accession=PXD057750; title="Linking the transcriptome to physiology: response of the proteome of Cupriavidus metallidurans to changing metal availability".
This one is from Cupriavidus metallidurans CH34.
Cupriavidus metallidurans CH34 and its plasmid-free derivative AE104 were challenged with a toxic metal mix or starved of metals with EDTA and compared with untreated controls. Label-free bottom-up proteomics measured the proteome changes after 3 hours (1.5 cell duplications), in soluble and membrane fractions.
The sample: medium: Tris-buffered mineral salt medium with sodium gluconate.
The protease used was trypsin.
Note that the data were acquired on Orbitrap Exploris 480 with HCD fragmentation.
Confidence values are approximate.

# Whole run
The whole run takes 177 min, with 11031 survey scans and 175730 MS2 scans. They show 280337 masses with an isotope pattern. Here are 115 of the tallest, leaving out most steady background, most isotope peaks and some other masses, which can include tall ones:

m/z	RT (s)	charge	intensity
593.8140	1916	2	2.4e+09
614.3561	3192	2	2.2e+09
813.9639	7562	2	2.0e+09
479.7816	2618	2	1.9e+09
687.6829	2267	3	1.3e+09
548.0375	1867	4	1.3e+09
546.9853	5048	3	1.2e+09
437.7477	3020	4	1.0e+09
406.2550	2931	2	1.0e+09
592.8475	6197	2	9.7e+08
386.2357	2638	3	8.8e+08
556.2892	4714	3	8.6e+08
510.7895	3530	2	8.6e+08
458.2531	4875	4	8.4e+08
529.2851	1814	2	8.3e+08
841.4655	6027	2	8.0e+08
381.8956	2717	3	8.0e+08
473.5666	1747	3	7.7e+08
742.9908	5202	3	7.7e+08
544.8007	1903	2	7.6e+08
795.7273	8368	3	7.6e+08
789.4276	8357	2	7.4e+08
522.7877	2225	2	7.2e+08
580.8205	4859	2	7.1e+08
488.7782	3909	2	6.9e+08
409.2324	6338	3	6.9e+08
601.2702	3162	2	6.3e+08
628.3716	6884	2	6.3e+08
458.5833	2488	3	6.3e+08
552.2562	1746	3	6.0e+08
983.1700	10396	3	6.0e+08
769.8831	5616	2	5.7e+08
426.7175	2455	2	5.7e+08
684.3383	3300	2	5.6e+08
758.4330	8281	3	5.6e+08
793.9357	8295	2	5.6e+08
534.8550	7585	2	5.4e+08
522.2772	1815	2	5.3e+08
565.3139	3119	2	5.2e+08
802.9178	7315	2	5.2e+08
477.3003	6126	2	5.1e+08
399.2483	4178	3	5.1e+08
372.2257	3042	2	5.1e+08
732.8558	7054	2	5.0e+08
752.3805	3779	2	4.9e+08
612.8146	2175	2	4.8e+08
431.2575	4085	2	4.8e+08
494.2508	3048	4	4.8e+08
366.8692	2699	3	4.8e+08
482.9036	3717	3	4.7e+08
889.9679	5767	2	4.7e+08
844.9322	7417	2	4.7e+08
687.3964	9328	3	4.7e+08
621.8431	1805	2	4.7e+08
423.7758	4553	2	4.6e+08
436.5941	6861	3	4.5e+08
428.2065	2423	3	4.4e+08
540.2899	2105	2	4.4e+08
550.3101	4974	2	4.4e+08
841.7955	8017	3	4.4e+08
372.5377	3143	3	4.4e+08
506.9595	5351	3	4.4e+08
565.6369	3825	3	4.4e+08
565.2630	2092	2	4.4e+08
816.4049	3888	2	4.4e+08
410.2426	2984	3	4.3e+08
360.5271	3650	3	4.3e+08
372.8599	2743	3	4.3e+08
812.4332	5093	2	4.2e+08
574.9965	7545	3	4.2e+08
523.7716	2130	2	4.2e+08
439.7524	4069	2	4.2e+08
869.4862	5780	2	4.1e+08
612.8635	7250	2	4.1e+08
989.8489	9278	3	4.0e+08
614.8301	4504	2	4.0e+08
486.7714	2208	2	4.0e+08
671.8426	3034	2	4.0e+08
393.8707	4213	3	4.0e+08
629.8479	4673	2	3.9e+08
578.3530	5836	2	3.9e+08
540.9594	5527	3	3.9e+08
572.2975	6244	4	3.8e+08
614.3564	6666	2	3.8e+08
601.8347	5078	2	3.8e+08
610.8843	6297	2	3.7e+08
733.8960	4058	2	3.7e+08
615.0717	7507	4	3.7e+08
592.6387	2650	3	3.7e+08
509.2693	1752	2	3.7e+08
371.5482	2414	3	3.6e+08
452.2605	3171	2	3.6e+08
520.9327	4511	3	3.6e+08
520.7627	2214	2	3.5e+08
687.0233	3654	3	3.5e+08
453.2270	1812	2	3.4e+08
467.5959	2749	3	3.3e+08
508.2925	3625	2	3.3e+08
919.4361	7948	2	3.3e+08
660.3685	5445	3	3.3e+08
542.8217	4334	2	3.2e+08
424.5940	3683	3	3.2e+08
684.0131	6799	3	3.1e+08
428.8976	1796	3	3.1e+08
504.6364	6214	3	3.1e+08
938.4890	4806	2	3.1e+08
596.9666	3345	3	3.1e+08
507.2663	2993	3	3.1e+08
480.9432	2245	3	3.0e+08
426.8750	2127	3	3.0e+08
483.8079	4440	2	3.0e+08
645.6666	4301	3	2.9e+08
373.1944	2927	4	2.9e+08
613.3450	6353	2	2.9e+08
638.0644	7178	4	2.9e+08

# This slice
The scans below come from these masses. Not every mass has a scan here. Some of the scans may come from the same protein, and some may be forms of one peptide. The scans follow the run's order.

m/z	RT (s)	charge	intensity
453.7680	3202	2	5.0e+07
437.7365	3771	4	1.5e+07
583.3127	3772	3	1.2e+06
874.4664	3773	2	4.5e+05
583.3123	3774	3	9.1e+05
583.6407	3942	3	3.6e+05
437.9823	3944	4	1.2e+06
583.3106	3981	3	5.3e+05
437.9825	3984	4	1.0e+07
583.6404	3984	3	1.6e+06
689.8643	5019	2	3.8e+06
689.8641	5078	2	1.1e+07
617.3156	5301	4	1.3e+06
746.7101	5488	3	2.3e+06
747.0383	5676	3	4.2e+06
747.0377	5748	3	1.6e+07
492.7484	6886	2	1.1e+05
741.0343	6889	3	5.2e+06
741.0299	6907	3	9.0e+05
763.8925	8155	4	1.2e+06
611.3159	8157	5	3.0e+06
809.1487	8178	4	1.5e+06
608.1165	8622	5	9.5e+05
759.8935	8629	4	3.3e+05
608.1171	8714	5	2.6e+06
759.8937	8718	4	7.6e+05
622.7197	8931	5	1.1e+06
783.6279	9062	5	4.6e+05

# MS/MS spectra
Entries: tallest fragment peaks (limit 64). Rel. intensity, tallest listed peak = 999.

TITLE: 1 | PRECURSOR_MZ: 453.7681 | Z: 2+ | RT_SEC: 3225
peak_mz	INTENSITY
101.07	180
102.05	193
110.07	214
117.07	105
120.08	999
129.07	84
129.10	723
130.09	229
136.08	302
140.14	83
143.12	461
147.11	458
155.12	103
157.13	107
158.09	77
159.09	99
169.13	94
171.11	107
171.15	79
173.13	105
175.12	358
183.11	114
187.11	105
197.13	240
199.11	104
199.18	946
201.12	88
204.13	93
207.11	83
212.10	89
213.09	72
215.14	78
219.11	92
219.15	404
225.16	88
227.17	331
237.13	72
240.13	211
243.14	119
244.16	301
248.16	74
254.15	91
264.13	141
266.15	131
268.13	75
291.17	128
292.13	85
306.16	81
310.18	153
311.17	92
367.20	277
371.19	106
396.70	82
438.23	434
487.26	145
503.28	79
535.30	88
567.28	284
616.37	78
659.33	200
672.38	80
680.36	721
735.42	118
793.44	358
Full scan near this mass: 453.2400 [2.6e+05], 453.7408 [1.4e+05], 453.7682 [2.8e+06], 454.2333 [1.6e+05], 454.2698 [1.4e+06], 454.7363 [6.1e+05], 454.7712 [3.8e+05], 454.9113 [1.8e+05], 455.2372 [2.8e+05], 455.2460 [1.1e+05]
Hits:
1) ILLEAGYK (prob. 0.99)
Protein: Dihydrofolate synthase/folylpolyglutamate synthase (folC, Q1LKI6)
Peak labels: y1 147.11, y2 310.18, y3 367.20, y4 438.23, y5 567.28, y6 680.36, y7 793.44, b2 227.17, y1-H2O 129.10, y1-NH3 130.09, a2 199.18, int. AGY 292.13, int. LEAG 371.19, Imm-E 102.05, Imm-Y 136.08

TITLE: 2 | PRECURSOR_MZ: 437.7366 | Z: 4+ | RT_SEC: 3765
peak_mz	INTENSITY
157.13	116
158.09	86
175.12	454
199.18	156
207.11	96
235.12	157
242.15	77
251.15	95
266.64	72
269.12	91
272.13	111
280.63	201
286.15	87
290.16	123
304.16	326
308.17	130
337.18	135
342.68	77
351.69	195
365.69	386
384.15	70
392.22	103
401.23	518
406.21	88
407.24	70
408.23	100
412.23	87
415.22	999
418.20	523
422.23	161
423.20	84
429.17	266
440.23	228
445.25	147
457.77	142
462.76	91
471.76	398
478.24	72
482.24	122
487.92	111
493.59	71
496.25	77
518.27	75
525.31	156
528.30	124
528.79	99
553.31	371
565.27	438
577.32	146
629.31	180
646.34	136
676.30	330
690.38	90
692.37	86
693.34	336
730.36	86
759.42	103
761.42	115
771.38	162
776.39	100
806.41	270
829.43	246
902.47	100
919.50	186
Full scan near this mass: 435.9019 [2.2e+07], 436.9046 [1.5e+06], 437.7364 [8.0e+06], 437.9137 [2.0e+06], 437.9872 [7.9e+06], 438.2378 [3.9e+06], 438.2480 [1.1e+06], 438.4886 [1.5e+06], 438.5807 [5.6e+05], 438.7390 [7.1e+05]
Hits:
1) VGLHTSPHLIQFNER (prob. 0.99)
Protein: Dihydrofolate synthase/folylpolyglutamate synthase (folC, Q1LKI6)
Peak labels: y1 175.12, y2 304.16, y3 418.20, y4 565.27, y5 693.34, y6 806.41, y7 919.50, y9++ 577.32, y12+++ 493.59, b4 407.24, b7 692.37, b8 829.43, b8++ 415.22, b9++ 471.76, b10++ 528.30, y1-NH3 158.09, y2-H2O 286.15, y5-NH3 676.30, y7-NH3 902.47, b8-H2O++ 406.21, b9-H2O++ 462.76, int. PH 235.12, int. IQ 242.15, int. LH 251.15, int. GLH 308.17, int. HTSP 423.20

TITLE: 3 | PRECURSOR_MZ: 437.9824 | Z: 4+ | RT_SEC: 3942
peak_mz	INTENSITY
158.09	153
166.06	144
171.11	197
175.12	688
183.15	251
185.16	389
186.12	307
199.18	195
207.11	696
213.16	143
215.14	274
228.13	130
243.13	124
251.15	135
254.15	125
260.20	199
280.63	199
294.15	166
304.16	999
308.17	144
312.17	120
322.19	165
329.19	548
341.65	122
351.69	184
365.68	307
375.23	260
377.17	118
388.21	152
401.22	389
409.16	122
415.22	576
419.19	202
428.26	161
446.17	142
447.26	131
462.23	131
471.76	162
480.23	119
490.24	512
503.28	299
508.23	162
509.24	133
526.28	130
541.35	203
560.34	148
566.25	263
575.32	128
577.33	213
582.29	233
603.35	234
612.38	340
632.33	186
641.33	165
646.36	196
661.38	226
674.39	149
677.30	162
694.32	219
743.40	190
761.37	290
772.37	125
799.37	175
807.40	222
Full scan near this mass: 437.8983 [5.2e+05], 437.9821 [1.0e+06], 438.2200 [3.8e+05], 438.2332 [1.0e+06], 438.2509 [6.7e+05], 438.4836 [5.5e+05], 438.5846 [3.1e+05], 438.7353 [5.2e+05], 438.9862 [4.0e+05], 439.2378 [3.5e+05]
Against scan 2, the neutral mass is about 0.98 Da heavier. The peaks in common include that scan's b8++, b9++, y1 and y2. Moved by the same mass: scan 2's y3 to 419.19, y4 to 566.25, y5 to 694.32, y6 to 807.40.
Hits:
1) VGLHTSPHLIQFN[Deamidated]ER (prob. 0.99)
Protein: Dihydrofolate synthase/folylpolyglutamate synthase (folC, Q1LKI6)
Peak labels: y1 175.12, y2 304.16, y3 419.19, y4 566.25, y5 694.32, y6 807.40, b8++ 415.22, b9++ 471.76, y1-NH3 158.09, y5-NH3 677.30, int. GLH 308.17

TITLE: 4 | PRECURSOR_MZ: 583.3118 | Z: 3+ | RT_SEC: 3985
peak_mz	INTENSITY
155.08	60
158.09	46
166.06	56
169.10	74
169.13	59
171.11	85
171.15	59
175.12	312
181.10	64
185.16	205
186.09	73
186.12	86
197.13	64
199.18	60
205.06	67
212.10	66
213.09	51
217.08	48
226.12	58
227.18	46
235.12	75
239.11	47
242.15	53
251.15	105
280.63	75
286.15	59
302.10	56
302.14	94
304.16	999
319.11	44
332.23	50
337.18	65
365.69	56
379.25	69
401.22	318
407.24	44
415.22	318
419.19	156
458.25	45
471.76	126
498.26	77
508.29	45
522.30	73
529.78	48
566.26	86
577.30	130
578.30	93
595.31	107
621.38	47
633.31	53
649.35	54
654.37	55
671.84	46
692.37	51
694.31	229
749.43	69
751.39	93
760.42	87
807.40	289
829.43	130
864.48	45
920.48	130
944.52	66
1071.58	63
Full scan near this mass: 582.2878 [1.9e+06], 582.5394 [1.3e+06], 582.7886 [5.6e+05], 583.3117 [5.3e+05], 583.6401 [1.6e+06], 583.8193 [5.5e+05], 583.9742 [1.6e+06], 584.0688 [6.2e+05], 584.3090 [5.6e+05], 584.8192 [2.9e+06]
Same neutral mass as scan 2, in a different charge state, but 4 min later. The peaks in common include scan 2's b4, b7, b8, b8++, b9++, y1, y2 and y9++.
Hits:
1) VGLHTSPHLIQFNER (prob. 0.99)
Protein: Dihydrofolate synthase/folylpolyglutamate synthase (folC, Q1LKI6)
Peak labels: y1 175.12, y2 304.16, y9++ 577.30, b4 407.24, b5 508.29, b6 595.31, b7 692.37, b8 829.43, b8++ 415.22, b9++ 471.76, y1-NH3 158.09, y2-H2O 286.15, a4 379.25

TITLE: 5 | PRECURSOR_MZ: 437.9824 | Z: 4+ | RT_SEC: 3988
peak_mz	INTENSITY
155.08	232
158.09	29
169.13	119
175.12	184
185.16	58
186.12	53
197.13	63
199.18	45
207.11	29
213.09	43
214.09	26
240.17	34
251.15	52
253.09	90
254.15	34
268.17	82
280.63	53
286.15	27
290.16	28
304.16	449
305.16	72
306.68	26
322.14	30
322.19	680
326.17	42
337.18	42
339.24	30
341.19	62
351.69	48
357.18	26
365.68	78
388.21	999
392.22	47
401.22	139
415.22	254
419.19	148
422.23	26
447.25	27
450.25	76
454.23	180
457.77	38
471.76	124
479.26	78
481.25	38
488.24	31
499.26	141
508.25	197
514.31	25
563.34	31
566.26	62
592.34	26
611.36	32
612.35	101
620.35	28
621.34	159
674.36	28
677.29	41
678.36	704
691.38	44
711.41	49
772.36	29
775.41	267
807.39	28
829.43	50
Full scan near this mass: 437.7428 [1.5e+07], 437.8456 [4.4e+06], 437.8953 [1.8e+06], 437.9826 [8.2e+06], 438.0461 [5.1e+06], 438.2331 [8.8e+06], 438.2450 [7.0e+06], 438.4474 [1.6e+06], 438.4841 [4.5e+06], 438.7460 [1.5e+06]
The same precursor as scan 3. Recurring here: that scan's b8++, b9++, y1, y2, y3, y4 and y6.
Hits:
1) VGLHTSPHLIQFN[Deamidated]ER (prob. 0.90)
Protein: Dihydrofolate synthase/folylpolyglutamate synthase (folC, Q1LKI6)
Peak labels: y1 175.12, y2 304.16, y3 419.19, y4 566.26, y6 807.39, b8 829.43, b8++ 415.22, b9++ 471.76, y1-NH3 158.09, y2-H2O 286.15, y5-NH3 677.29, b7-H2O 674.36

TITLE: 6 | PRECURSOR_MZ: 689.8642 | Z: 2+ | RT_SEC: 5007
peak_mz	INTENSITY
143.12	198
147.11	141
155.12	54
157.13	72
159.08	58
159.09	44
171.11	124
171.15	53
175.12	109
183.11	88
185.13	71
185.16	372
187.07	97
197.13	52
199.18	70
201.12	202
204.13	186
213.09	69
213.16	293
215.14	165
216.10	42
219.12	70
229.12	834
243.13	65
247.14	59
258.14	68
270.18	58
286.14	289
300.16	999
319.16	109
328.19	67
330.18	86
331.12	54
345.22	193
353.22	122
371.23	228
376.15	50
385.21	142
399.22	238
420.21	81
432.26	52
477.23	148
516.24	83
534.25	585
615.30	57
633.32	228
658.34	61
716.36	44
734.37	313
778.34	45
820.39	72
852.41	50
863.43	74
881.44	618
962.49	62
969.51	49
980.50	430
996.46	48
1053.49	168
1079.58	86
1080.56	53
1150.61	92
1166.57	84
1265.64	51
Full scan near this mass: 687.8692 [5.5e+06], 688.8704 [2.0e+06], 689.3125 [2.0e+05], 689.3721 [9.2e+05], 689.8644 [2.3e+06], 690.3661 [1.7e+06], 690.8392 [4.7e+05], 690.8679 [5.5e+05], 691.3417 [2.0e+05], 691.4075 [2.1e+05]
Hits:
1) IDAVVFTVGGTN[Deamidated]GK (prob. 0.99)
Protein: Dihydrofolate synthase/folylpolyglutamate synthase (folC, Q1LKI6)
Peak labels: y1 147.11, y2 204.13, y3 319.16, y4 420.21, y5 477.23, y6 534.25, y7 633.32, y8 734.37, y9 881.44, y10 980.50, y11 1079.58, y12 1150.61, y13 1265.64, b2 229.12, b3 300.16, b4 399.22, y6-H2O 516.24, y7-H2O 615.30, y8-H2O 716.36, y9-H2O 863.43, y10-H2O 962.49, a2 201.12, a4 371.23, int. AV-CO 143.12, int. GT 159.08, int. AV 171.11, int. DA 187.07, int. GGT 216.10, int. VF 247.14, int. TVG 258.14, int. AVV 270.18, int. DAV 286.14, int. GGTN[Deamidated] 331.12, int. DAVV 385.21

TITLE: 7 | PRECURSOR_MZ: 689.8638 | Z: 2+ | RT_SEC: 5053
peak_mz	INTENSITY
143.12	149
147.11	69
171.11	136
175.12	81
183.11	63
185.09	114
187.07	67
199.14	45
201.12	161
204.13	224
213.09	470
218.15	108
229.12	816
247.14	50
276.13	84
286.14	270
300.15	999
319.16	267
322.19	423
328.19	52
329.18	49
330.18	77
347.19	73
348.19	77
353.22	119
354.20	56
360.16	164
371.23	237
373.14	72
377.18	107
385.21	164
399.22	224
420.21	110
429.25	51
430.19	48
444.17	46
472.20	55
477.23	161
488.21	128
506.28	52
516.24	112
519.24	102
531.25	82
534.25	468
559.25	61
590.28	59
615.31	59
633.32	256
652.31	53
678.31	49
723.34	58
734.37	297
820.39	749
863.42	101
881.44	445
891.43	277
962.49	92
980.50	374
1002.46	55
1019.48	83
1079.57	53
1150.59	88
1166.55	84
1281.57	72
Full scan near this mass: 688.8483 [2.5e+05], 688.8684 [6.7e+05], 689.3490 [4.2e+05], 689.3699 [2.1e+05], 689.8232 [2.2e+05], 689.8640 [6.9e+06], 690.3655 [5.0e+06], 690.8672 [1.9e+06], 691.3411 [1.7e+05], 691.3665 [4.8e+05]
The same precursor as scan 6. Shared peaks include scan 6's y4, y5, y6, y7, y8, y9, y10 and y11.
Hits:
1) IDAVVFTVGGTN[Deamidated]GK (prob. 0.99)
Protein: Dihydrofolate synthase/folylpolyglutamate synthase (folC, Q1LKI6)
Peak labels: y1 147.11, y2 204.13, y3 319.16, y4 420.21, y5 477.23, y6 534.25, y7 633.32, y8 734.37, y9 881.44, y10 980.50, y11 1079.57, b2 229.12, b3 300.15, b4 399.22, y6-H2O 516.24, y7-H2O 615.31, y9-H2O 863.42, y10-H2O 962.49, a2 201.12, a4 371.23, int. AV-CO 143.12, int. AV 171.11, int. DA 187.07, int. VV 199.14, int. VF 247.14, int. DAV 286.14, int. VFT 348.19, int. DAVV 385.21

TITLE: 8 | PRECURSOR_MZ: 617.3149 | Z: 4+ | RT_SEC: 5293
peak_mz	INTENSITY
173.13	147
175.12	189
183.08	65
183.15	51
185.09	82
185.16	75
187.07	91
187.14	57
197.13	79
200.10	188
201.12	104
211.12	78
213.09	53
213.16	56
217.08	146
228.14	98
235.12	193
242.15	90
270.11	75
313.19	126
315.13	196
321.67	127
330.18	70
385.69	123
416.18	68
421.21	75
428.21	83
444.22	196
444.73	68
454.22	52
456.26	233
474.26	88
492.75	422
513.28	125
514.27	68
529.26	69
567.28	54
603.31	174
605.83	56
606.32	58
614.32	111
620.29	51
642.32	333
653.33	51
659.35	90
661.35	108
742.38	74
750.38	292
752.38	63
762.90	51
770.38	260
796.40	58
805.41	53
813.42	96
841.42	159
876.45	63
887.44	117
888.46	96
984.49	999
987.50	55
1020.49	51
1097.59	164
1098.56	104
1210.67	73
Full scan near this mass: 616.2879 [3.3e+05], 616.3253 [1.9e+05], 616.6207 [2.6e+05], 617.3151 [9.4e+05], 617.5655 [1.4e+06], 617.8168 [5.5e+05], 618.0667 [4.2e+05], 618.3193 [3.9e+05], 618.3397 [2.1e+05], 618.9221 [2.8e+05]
Hits:
1) ARLN[Deamidated]GEQATDAQLLPHFEAVER (prob. 0.95)
Protein: Dihydrofolate synthase/folylpolyglutamate synthase (folC, Q1LKI6)
Peak labels: y1 175.12, y4 474.26, y5 603.31, y6 750.38, y7 887.44, y7++ 444.22, y8 984.49, y8++ 492.75, y9 1097.59, y10 1210.67, y10++ 605.83, y13++ 762.90, y14++ 813.42, b4 456.26, b5 513.28, b6 642.32, b6++ 321.67, b7 770.38, b7++ 385.69, b8 841.42, b8++ 421.21, y11-NH3++ 661.35, b2-NH3 211.12, b7-H2O 752.38, b12-NH3++ 620.29, a6 614.32, a7 742.38, int. GE 187.07, int. QA 200.10, int. TD 217.08, int. PH 235.12, int. QL 242.15, int. AQL 313.19, int. GEQ 315.13, int. QATD 416.18, int. DAQL 428.21

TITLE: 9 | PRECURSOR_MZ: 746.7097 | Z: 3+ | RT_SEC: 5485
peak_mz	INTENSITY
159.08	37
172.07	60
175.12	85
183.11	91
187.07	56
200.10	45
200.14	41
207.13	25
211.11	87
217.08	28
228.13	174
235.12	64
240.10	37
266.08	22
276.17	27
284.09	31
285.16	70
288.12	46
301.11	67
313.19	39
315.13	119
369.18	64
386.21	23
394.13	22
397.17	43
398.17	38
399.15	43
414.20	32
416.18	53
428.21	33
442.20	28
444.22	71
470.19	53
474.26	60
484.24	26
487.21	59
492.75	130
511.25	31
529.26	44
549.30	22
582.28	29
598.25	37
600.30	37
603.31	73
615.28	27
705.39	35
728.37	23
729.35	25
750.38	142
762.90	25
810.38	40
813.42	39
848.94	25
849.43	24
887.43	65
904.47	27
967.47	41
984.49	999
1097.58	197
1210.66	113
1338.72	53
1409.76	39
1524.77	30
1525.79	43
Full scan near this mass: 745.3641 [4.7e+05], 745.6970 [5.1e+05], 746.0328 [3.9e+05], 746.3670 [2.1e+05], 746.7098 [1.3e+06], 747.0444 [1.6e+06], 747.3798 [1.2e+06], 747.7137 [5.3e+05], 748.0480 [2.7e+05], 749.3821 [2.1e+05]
Against scan 8, this peptide measures about 228.12 Da lighter. The peaks in common include that scan's y7, y7++, y8, y8++, y9, y10, y13++ and y14++. Shifted by that mass: that scan's b4 to 228.13 (b2 here), b5 to 285.16 (b3 here), b6 to 414.20 (b4 here).
Hits:
1) LNGEQATDAQLLPHFEAVER (prob. 0.99)
Protein: Dihydrofolate synthase/folylpolyglutamate synthase (folC, Q1LKI6)
Peak labels: y1 175.12, y4 474.26, y5 603.31, y6 750.38, y7 887.43, y7++ 444.22, y8 984.49, y8++ 492.75, y9 1097.58, y9++ 549.30, y10 1210.66, y11 1338.72, y12 1409.76, y12++ 705.39, y13 1524.77, y13++ 762.90, y14++ 813.42, y15++ 848.94, b2 228.13, b3 285.16, b4 414.20, y3-NH3 386.21, y8-NH3 967.47, y8-NH3++ 484.24, y16-NH3++ 904.47, b2-NH3 211.11, b4-NH3 397.17, a2 200.14, int. GE-CO 159.08, int. NG 172.07, int. GE 187.07, int. QA 200.10, int. PH-CO 207.13, int. TD 217.08, int. PH 235.12, int. ATD 288.12, int. NGE 301.11, int. AQL 313.19, int. GEQ 315.13, int. QATD 416.18, int. DAQL 428.21, y13 iso1 1525.79

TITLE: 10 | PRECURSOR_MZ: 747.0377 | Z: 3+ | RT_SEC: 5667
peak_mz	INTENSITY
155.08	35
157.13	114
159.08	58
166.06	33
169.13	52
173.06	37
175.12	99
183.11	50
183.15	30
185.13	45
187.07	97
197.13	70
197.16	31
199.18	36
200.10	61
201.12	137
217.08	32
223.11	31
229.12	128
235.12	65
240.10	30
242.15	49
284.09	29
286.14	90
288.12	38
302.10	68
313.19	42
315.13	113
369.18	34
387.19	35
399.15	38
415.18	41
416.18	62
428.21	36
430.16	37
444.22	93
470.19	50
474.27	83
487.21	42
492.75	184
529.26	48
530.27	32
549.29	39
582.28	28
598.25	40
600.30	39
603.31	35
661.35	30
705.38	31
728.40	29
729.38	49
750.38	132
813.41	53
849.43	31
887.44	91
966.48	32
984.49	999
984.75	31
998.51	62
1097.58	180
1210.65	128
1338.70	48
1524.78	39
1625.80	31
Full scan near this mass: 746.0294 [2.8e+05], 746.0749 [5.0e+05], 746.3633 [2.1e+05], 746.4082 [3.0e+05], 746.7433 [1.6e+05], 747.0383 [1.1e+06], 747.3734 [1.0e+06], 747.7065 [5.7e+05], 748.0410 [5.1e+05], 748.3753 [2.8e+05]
Compared with scan 9, this peptide measures about 0.98 Da heavier. Shared peaks include scan 9's y8++, y9, y9++, y10, y11, y12++, y13 and y14++. Shifted by that mass: that scan's b2 to 229.12, b3 to 286.14, b4 to 415.18.
Hits:
1) LN[Deamidated]GEQATDAQLLPHFEAVER (prob. 0.98)
Protein: Dihydrofolate synthase/folylpolyglutamate synthase (folC, Q1LKI6)
Peak labels: y1 175.12, y4 474.27, y5 603.31, y6 750.38, y7 887.44, y7++ 444.22, y8 984.49, y8++ 492.75, y9 1097.58, y9++ 549.29, y10 1210.65, y11 1338.70, y12++ 705.38, y13 1524.78, y14 1625.80, y14++ 813.41, b2 229.12, b3 286.14, b4 415.18, y8-H2O 966.48, y11-NH3++ 661.35, a2 201.12, a4 387.19, int. GE-CO 159.08, int. N[Deamidated]G 173.06, int. GE 187.07, int. QA 200.10, int. TD 217.08, int. PH 235.12, int. QL 242.15, int. N[Deamidated]GE-H2O 284.09, int. ATD 288.12, int. N[Deamidated]GE 302.10, int. AQL 313.19, int. GEQ 315.13, int. QATD 416.18, int. N[Deamidated]GEQ 430.16

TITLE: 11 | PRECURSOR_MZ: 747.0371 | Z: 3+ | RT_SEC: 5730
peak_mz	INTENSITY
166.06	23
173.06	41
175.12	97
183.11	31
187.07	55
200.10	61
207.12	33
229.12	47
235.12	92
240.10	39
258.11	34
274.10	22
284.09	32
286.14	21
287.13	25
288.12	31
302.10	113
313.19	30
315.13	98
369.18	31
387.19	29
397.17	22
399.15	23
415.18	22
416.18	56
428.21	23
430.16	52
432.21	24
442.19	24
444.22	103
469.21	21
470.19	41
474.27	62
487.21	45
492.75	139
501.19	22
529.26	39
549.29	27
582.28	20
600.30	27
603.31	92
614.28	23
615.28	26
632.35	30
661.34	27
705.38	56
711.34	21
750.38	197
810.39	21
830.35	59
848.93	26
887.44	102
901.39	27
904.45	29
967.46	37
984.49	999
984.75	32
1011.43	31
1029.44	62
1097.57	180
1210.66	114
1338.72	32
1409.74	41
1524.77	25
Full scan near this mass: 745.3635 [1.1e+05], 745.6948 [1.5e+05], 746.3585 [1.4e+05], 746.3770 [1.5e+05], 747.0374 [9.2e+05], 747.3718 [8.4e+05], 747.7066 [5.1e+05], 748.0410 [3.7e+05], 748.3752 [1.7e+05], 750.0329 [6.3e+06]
Same precursor as scan 10. Recurring here: scan 10's y8, y8++, y9, y9++, y10, y11, y12++ and y13.
Hits:
1) LN[Deamidated]GEQATDAQLLPHFEAVER (prob. 0.98)
Protein: Dihydrofolate synthase/folylpolyglutamate synthase (folC, Q1LKI6)
Peak labels: y1 175.12, y4 474.27, y5 603.31, y6 750.38, y7 887.44, y7++ 444.22, y8 984.49, y8++ 492.75, y9 1097.57, y9++ 549.29, y10 1210.66, y11 1338.72, y12 1409.74, y12++ 705.38, y13 1524.77, y15++ 848.93, b2 229.12, b3 286.14, b4 415.18, b6 614.28, b8 830.35, b9 901.39, b10 1029.44, y2-NH3 287.13, y8-NH3 967.46, y11-NH3++ 661.34, y16-NH3++ 904.45, b4-H2O 397.17, b10-H2O 1011.43, b15-NH3++ 810.39, a4 387.19, int. N[Deamidated]G 173.06, int. GE 187.07, int. QA 200.10, int. PH-CO 207.12, int. PH 235.12, int. EQ-H2O 240.10, int. EQ 258.11, int. N[Deamidated]GE-H2O 284.09, int. ATD 288.12, int. N[Deamidated]GE 302.10, int. AQL 313.19, int. GEQ 315.13, int. QATD 416.18, int. DAQL 428.21, int. N[Deamidated]GEQ 430.16

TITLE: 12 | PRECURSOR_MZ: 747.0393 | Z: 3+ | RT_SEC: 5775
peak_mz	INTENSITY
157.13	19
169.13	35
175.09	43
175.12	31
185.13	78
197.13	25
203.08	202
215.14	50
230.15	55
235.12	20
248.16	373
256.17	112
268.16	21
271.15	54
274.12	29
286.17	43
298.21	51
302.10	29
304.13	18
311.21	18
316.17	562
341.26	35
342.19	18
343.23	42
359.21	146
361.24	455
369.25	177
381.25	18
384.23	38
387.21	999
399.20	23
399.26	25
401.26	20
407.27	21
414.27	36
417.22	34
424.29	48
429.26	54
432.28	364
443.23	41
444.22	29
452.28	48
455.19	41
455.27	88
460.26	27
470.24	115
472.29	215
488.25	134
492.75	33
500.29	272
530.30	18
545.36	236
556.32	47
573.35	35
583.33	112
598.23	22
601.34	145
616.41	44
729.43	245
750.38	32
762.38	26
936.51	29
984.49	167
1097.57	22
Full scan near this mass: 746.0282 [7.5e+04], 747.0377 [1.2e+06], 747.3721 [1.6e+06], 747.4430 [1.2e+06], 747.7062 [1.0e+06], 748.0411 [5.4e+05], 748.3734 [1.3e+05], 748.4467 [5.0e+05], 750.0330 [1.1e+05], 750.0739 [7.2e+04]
Hits:
1) LN[Deamidated]GEQATDAQLLPHFEAVER (prob. 0.40)
Protein: Dihydrofolate synthase/folylpolyglutamate synthase (folC, Q1LKI6), if the peptide is right
Peak labels: y1 175.12, y6 750.38, y7++ 444.22, y8 984.49, y8++ 492.75, y9 1097.57

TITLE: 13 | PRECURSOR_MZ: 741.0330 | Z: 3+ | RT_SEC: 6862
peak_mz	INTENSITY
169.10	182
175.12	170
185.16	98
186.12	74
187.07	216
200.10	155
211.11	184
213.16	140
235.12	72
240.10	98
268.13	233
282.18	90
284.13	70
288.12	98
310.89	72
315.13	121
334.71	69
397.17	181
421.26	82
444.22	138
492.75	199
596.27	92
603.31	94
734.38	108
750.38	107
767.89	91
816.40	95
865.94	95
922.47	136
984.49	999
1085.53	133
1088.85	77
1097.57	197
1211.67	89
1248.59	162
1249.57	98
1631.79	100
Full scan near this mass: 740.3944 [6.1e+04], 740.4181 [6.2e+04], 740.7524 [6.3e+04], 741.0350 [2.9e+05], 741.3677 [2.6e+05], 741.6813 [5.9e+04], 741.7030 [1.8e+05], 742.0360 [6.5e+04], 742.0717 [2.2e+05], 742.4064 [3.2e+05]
Against scan 9, this peptide measures about 17.03 Da lighter. Recurring here: scan 9's y1, y5, y6, y7++, y8, y8++ and y9. Moved by the same mass: scan 9's b2 to 211.11, b3 to 268.13, b4 to 397.17.
Hits:
1) LN[Ammonia-loss]GEQATDAQLLPHFEAVER (prob. 0.70)
Protein: Dihydrofolate synthase/folylpolyglutamate synthase (folC, Q1LKI6), if the peptide is right
Peak labels: y1 175.12, y5 603.31, y6 750.38, y7++ 444.22, y8 984.49, y8++ 492.75, y9 1097.57, b2 211.11, b3 268.13, b4 397.17, b6 596.27, int. GE 187.07, int. QA 200.10, int. ATD 288.12, int. GEQ 315.13

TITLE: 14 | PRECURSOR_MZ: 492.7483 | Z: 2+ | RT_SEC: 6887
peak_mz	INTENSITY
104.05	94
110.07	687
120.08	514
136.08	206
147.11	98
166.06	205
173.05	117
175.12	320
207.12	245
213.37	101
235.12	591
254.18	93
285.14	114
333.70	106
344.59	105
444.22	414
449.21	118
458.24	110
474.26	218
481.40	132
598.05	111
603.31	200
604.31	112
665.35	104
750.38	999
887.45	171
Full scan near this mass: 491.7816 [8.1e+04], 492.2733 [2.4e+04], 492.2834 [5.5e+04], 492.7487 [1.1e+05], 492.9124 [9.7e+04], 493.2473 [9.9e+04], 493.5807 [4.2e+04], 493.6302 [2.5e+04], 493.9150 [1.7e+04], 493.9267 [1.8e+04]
Relative to scan 9, the neutral mass is about 1253.63 Da lighter. The peaks in common include scan 9's y1, y4, y5, y6, y7 and y7++.
Hits:
1) PHFEAVER (prob. 0.99)
Protein: Dihydrofolate synthase/folylpolyglutamate synthase (folC, Q1LKI6)
Peak labels: y1 175.12, y4 474.26, y5 603.31, y6 750.38, y7 887.45, y7++ 444.22, b2 235.12, a2 207.12, int. HF 285.14, Imm-H 110.07, Imm-F 120.08

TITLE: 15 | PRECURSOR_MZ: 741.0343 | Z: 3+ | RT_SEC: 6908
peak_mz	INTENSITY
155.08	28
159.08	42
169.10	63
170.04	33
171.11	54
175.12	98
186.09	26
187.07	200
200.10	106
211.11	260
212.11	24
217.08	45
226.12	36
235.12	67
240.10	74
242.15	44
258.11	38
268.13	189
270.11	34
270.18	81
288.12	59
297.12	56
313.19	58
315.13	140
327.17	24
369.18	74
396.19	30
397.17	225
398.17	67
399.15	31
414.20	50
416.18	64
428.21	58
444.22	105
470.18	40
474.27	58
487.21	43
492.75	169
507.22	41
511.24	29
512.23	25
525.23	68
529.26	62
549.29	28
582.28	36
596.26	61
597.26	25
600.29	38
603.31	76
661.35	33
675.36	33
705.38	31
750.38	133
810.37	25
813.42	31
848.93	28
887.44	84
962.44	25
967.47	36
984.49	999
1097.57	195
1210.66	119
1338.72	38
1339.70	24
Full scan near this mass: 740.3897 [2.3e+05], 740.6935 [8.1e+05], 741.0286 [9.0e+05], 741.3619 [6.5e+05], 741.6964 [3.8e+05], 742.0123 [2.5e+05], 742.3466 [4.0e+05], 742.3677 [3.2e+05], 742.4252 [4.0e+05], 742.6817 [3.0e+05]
Relative to scan 9, this peptide measures about 17.03 Da lighter. Shared peaks include that scan's y8++, y9, y9++, y10, y11, y12++, y14++ and y15++. Moved by the same mass: scan 9's b2 to 211.11, b3 to 268.13, b4 to 397.17.
Hits:
1) LN[Ammonia-loss]GEQATDAQLLPHFEAVER (prob. 0.70)
Protein: Dihydrofolate synthase/folylpolyglutamate synthase (folC, Q1LKI6), if the peptide is right
Peak labels: y1 175.12, y4 474.27, y5 603.31, y6 750.38, y7 887.44, y7++ 444.22, y8 984.49, y8++ 492.75, y9 1097.57, y9++ 549.29, y10 1210.66, y11 1338.72, y12++ 705.38, y14++ 813.42, y15++ 848.93, b2 211.11, b3 268.13, b4 397.17, b5 525.23, b6 596.26, y8-NH3 967.47, y11-NH3++ 661.35, b5-H2O 507.22, a4 369.18, int. GE-CO 159.08, int. AV 171.11, int. GE 187.07, int. QA 200.10, int. TD 217.08, int. PH 235.12, int. EQ-H2O 240.10, int. QL 242.15, int. EQ 258.11, int. ATD-H2O 270.11, int. ATD 288.12, int. GEQ-H2O 297.12, int. AQL 313.19, int. GEQ 315.13, int. QATD 416.18, int. DAQL 428.21

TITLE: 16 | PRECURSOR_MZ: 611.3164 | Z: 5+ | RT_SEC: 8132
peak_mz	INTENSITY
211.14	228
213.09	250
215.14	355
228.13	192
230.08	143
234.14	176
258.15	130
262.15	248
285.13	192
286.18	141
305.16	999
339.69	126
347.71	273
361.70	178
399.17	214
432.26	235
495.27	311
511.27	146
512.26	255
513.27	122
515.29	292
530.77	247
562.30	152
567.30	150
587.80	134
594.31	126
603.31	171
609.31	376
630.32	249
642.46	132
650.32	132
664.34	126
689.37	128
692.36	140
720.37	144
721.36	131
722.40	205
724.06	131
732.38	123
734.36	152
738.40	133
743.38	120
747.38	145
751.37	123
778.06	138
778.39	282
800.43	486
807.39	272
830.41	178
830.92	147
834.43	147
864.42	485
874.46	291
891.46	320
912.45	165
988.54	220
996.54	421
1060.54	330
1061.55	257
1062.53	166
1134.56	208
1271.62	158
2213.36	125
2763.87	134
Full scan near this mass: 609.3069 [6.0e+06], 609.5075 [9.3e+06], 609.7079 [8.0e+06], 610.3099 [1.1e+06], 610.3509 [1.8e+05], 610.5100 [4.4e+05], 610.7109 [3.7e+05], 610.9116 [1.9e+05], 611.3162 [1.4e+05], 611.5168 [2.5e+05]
Hits:
1) PIFHNLPDWLAHLETAHPVGIDM[Oxidation]GLSR (prob. 0.90)
Protein: Dihydrofolate synthase/folylpolyglutamate synthase (folC, Q1LKI6)
Peak labels: y2 262.15, y4 432.26, y7 807.39, y8 864.42, y10 1060.54, y10++ 530.77, b2 211.14, b4 495.27, b5 609.31, b5++ 305.16, b6 722.40, b6++ 361.70, y5-CH4SO 515.29, y6-CH4SO 630.32, y8-CH4SO 800.43, y10-CH4SO 996.54, int. IFHN 512.26

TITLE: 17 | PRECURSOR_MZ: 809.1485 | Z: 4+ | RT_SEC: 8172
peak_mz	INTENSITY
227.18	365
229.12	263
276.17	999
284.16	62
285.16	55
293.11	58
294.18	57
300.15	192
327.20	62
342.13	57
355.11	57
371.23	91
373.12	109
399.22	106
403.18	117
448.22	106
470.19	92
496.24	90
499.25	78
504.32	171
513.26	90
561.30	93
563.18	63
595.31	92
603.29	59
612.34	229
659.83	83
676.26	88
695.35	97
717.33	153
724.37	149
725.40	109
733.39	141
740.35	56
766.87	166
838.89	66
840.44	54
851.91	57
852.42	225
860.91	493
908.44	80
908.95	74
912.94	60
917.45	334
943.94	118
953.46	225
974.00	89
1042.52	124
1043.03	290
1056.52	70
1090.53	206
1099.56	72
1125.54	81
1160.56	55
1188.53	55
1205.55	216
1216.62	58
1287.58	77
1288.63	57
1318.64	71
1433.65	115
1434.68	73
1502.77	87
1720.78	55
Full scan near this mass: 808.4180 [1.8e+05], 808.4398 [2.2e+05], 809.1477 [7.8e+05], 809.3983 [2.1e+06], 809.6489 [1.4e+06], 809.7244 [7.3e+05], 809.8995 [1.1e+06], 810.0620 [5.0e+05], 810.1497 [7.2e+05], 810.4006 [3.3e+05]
Hits:
1) LDAVNVIDTDC[Carbamidomethyl]AIITSVDIDHTQYLGDTR (prob. 0.99)
Protein: Dihydrofolate synthase/folylpolyglutamate synthase (folC, Q1LKI6)
Peak labels: y2 276.17, y4 448.22, y5 561.30, y6 724.37, y7 852.42, y8 953.46, y9 1090.53, y10 1205.55, y10++ 603.29, y11 1318.64, y11++ 659.83, y12 1433.65, y12++ 717.33, y13++ 766.87, y15 1720.78, y15++ 860.91, y16++ 917.45, y17++ 974.00, b2 229.12, b3 300.15, b4 399.22, b5 513.26, b6 612.34, b8 840.44, b10 1056.52, b12 1287.58, y10-NH3 1188.53, y15-H2O++ 851.91, y16-H2O++ 908.44, y16-NH3++ 908.95, b5-NH3 496.24, b6-NH3 595.31, a4 371.23, int. II 227.18, int. AVN 285.16, int. NVI 327.20, int. TSVD 403.18

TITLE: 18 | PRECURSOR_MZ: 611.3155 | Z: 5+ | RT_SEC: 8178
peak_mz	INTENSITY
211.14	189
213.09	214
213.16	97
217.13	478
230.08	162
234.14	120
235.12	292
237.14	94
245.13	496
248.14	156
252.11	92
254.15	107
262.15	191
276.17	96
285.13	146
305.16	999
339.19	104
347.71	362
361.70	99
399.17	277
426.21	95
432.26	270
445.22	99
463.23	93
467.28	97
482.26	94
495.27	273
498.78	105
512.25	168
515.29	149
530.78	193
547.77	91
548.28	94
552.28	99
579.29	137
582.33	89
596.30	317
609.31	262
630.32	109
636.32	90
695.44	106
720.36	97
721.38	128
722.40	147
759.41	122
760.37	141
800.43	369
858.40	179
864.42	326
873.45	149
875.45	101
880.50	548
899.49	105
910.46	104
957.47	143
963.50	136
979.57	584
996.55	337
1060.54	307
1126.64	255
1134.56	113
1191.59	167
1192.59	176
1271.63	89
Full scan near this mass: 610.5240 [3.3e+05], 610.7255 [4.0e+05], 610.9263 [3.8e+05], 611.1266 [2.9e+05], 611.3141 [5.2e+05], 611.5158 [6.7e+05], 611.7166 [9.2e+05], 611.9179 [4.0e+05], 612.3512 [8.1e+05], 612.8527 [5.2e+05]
Same precursor as scan 16. The peaks in common include that scan's b5++, b6, b6++, y2, y4, y8, y10 and y10++.
Hits:
1) PIFHNLPDWLAHLETAHPVGIDM[Oxidation]GLSR (prob. 0.90)
Protein: Dihydrofolate synthase/folylpolyglutamate synthase (folC, Q1LKI6)
Peak labels: y2 262.15, y4 432.26, y5 579.29, y8 864.42, y9 963.50, y10 1060.54, y10++ 530.78, y17++ 910.46, b2 211.14, b4 495.27, b4++ 248.14, b5 609.31, b5++ 305.16, b6 722.40, b6++ 361.70, y5-CH4SO 515.29, y6-CH4SO 630.32, y8-CH4SO 800.43, y9-CH4SO 899.49, y10-CH4SO 996.55, y10-CH4SO++ 498.78, a4 467.28, int. PVG 254.15, int. PDW 399.17, int. PVGID 482.26, int. LPDW 512.25
Probable co-eluting peptide: EPHVPEALFALDNVVLLPHVASGTHETR (5+), giving y2 276.17, b4 463.23, b7 760.37, y8 858.40, b8 873.45, y9 957.47, y11 1191.59

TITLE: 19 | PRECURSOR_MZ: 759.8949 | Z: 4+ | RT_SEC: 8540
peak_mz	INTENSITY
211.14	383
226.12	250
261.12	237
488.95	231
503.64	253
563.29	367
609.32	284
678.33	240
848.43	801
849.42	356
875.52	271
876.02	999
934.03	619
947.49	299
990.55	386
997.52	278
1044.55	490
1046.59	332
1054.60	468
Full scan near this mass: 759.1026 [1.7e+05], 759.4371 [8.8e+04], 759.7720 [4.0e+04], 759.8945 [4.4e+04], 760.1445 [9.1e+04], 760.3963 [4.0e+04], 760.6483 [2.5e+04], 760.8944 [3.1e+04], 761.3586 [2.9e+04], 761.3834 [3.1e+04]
Relative to scan 18, the neutral mass is about 15.99 Da lighter. Shared peaks include scan 18's b2 and b5. Shifted by that mass: that scan's y5 to 563.29, y8 to 848.43, y9 to 947.49, y10 to 1044.55.
Hits:
1) PIFHNLPDWLAHLETAHPVGIDMGLSR (prob. 0.90)
Protein: Dihydrofolate synthase/folylpolyglutamate synthase (folC, Q1LKI6)
Peak labels: y5 563.29, y6 678.33, y8 848.43, y9 947.49, y10 1044.55, b2 211.14, b5 609.32

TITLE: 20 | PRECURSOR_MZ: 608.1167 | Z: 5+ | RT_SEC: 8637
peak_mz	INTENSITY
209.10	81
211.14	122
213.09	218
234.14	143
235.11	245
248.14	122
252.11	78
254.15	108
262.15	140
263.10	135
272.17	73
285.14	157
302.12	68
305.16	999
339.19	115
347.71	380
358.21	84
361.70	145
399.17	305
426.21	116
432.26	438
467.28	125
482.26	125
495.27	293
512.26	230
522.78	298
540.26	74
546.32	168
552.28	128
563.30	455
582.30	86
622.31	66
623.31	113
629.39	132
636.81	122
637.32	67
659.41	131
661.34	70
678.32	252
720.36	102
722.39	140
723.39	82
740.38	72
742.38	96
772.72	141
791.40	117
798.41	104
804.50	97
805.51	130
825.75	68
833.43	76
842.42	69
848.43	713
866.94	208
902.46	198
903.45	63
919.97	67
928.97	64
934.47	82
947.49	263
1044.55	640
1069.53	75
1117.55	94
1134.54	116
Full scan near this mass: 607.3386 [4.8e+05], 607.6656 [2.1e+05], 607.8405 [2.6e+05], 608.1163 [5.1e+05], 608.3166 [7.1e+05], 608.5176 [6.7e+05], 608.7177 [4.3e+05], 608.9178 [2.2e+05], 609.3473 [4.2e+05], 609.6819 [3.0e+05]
The same neutral mass as scan 19, in a different charge state, but 2 min later. Recurring here: scan 19's b2, y5, y6, y8, y9 and y10.
Hits:
1) PIFHNLPDWLAHLETAHPVGIDMGLSR (prob. 0.99)
Protein: Dihydrofolate synthase/folylpolyglutamate synthase (folC, Q1LKI6)
Peak labels: y2 262.15, y4 432.26, y5 563.30, y6 678.32, y7 791.40, y8 848.43, y9 947.49, y10 1044.55, y10++ 522.78, y15++ 798.41, y16++ 866.94, y17++ 902.46, b2 211.14, b3 358.21, b4 495.27, b4++ 248.14, b5++ 305.16, b6 722.39, b6++ 361.70, b8 934.47, b14++ 842.42, y11-H2O++ 582.30, b9-NH3++ 552.28, b14-H2O++ 833.43, b16-NH3++ 919.97, a4 467.28, int. AH 209.10, int. PD 213.09, int. HN 252.11, int. PVG 254.15, int. FH 285.14, int. PDW 399.17, int. PVGID 482.26, int. IFHN 512.26

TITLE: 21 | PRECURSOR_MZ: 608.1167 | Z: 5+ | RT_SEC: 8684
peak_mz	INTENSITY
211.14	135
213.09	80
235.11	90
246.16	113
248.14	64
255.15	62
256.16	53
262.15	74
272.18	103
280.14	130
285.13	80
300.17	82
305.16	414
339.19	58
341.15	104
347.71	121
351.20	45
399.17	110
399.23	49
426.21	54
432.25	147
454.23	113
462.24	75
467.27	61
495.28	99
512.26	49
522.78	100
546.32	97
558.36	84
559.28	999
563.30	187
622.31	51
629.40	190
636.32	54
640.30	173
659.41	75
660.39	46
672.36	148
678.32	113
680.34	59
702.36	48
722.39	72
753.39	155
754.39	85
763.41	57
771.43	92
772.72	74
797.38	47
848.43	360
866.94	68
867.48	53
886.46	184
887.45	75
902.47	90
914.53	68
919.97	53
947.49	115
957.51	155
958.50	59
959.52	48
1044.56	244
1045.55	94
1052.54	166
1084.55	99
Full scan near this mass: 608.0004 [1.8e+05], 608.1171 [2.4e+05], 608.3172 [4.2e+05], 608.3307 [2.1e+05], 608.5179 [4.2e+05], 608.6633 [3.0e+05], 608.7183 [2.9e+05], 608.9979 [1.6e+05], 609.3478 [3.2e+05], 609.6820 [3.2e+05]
Same precursor as scan 20. The peaks in common include scan 20's y5, y6, y8, y9, y10, y10++, y16++ and y17++.
Hits:
1) PIFHNLPDWLAHLETAHPVGIDMGLSR (prob. 0.99)
Protein: Dihydrofolate synthase/folylpolyglutamate synthase (folC, Q1LKI6)
Peak labels: y2 262.15, y4 432.25, y5 563.30, y6 678.32, y8 848.43, y9 947.49, y10 1044.56, y10++ 522.78, y16++ 866.94, y17++ 902.47, b2 211.14, b4 495.28, b4++ 248.14, b5++ 305.16, b6 722.39, b18++ 1045.55, b16-NH3++ 919.97, int. PDW 399.17, int. IFHN 512.26
Probable co-eluting peptide: WLLPENIADVLPSEAR (3+), giving y2 246.16, b2 300.17, y5 559.28, y6 672.36, b6 753.39, y8 886.46, b9 1052.54

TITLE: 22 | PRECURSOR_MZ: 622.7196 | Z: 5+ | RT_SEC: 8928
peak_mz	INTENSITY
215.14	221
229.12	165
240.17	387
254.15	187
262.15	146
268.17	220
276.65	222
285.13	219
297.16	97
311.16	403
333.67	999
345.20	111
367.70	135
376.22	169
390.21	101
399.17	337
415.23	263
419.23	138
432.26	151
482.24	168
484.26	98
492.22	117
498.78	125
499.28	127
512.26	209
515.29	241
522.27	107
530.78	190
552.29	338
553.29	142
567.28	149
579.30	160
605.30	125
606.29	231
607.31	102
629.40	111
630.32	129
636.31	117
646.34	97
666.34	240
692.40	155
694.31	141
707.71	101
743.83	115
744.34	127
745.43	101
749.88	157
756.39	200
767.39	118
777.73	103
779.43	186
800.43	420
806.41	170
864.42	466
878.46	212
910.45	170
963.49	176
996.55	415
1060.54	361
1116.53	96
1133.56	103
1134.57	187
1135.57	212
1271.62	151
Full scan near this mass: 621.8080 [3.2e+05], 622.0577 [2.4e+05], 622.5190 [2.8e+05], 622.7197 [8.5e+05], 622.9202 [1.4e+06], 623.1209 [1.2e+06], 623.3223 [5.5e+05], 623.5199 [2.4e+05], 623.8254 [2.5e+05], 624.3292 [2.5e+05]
Relative to scan 16, the neutral mass is about 57.02 Da heavier. Recurring here: that scan's y2, y4, y8, y10 and y10++. Moved by the same mass, divided by the ion's charge: scan 16's b2 to 268.17, b4 to 552.29, b5 to 666.34, b5++ to 333.67, b6 to 779.43.
Hits:
1) [Carbamidomethyl]-PIFHNLPDWLAHLETAHPVGIDM[Oxidation]GLSR (prob. 0.75)
Protein: Dihydrofolate synthase/folylpolyglutamate synthase (folC, Q1LKI6), if the peptide is right
Peak labels: y2 262.15, y4 432.26, y5 579.30, y6 694.31, y8 864.42, y9 963.49, y9++ 482.24, y10 1060.54, y10++ 530.78, y15++ 806.41, y17++ 910.45, y17+++ 607.31, y21+++ 777.73, b2 268.17, b3 415.23, b4 552.29, b4++ 276.65, b5 666.34, b5++ 333.67, b6 779.43, b6++ 390.21, b12++ 749.88, y5-CH4SO 515.29, y6-CH4SO 630.32, y8-CH4SO 800.43, y10-CH4SO 996.55, y10-CH4SO++ 498.78, y10-NH3++ 522.27, y17-CH4SO++ 878.46, a2 240.17, int. ID 229.12, int. PVG 254.15, int. FH 285.13, int. IFHN 512.26, y10-CH4SO++ iso1 499.28

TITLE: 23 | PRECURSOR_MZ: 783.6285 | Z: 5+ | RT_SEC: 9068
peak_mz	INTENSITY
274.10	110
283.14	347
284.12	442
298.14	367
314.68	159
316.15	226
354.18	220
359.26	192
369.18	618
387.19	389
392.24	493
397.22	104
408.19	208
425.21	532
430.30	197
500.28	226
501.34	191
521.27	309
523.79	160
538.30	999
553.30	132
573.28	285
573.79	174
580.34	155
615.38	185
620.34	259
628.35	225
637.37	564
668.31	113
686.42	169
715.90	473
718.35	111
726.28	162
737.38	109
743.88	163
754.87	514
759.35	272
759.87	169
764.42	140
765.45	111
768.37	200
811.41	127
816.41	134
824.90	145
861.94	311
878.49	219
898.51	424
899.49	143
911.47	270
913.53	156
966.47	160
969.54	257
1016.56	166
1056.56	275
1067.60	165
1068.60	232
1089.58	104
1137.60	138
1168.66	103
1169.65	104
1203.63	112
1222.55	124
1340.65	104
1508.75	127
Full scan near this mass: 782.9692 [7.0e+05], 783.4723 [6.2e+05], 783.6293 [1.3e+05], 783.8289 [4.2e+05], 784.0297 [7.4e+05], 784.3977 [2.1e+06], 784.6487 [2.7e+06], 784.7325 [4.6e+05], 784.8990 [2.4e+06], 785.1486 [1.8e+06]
Hits:
1) AGIFRPHVPAIVGDPLPPQSVIDHAEAIGAELW[Oxidation]LVGR (prob. 0.35)
Protein: Dihydrofolate synthase/folylpolyglutamate synthase (folC, Q1LKI6), if the peptide is right
Peak labels: y21++ 1137.60, b8 878.49, b10++ 523.79, b11++ 580.34, b14++ 715.90, b15++ 764.42

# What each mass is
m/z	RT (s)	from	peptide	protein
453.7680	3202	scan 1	ILLEAGYK	folC
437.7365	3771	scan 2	VGLHTSPHLIQFNER	folC
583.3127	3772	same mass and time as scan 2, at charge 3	VGLHTSPHLIQFNER	folC
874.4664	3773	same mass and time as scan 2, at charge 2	VGLHTSPHLIQFNER	folC
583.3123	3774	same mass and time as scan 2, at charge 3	VGLHTSPHLIQFNER	folC
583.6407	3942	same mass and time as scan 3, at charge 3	VGLHTSPHLIQFN[Deamidated]ER	folC
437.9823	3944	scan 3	VGLHTSPHLIQFN[Deamidated]ER	folC
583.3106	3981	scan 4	VGLHTSPHLIQFNER	folC
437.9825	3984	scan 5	VGLHTSPHLIQFN[Deamidated]ER	folC
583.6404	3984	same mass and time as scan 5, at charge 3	VGLHTSPHLIQFN[Deamidated]ER	folC
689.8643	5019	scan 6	IDAVVFTVGGTN[Deamidated]GK	folC
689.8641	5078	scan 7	IDAVVFTVGGTN[Deamidated]GK	folC
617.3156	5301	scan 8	ARLN[Deamidated]GEQATDAQLLPHFEAVER	folC
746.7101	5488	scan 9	LNGEQATDAQLLPHFEAVER	folC
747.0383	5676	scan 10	LN[Deamidated]GEQATDAQLLPHFEAVER	folC
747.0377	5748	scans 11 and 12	LN[Deamidated]GEQATDAQLLPHFEAVER	folC
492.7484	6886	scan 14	PHFEAVER	folC
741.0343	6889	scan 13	LN[Ammonia-loss]GEQATDAQLLPHFEAVER (uncertain)	folC, if the peptide is right
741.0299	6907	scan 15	LN[Ammonia-loss]GEQATDAQLLPHFEAVER (uncertain)	folC, if the peptide is right
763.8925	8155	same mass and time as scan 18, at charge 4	PIFHNLPDWLAHLETAHPVGIDM[Oxidation]GLSR	folC
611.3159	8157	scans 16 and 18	PIFHNLPDWLAHLETAHPVGIDM[Oxidation]GLSR	folC
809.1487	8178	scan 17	LDAVNVIDTDC[Carbamidomethyl]AIITSVDIDHTQYLGDTR	folC
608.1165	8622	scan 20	PIFHNLPDWLAHLETAHPVGIDMGLSR	folC
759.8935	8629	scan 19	PIFHNLPDWLAHLETAHPVGIDMGLSR	folC
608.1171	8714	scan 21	PIFHNLPDWLAHLETAHPVGIDMGLSR	folC
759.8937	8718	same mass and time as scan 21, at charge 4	PIFHNLPDWLAHLETAHPVGIDMGLSR	folC
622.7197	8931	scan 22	[Carbamidomethyl]-PIFHNLPDWLAHLETAHPVGIDM[Oxidation]GLSR (uncertain)	folC, if the peptide is right
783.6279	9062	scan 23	AGIFRPHVPAIVGDPLPPQSVIDHAEAIGAELW[Oxidation]LVGR (only a guess)	folC, if the peptide is right

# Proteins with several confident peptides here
- Scans 1, 2, 3, 4, 5, 6, 7, 8, 9, 10, 11, 14, 16, 17, 18, 19, 20 and 21: 8 peptides of Dihydrofolate synthase/folylpolyglutamate synthase (folC, Q1LKI6). These scans cover residues 2-28, 40-53, 63-107 and 150-178 of its 436 residues. Scans 12, 13, 15, 22 and 23 may belong here too.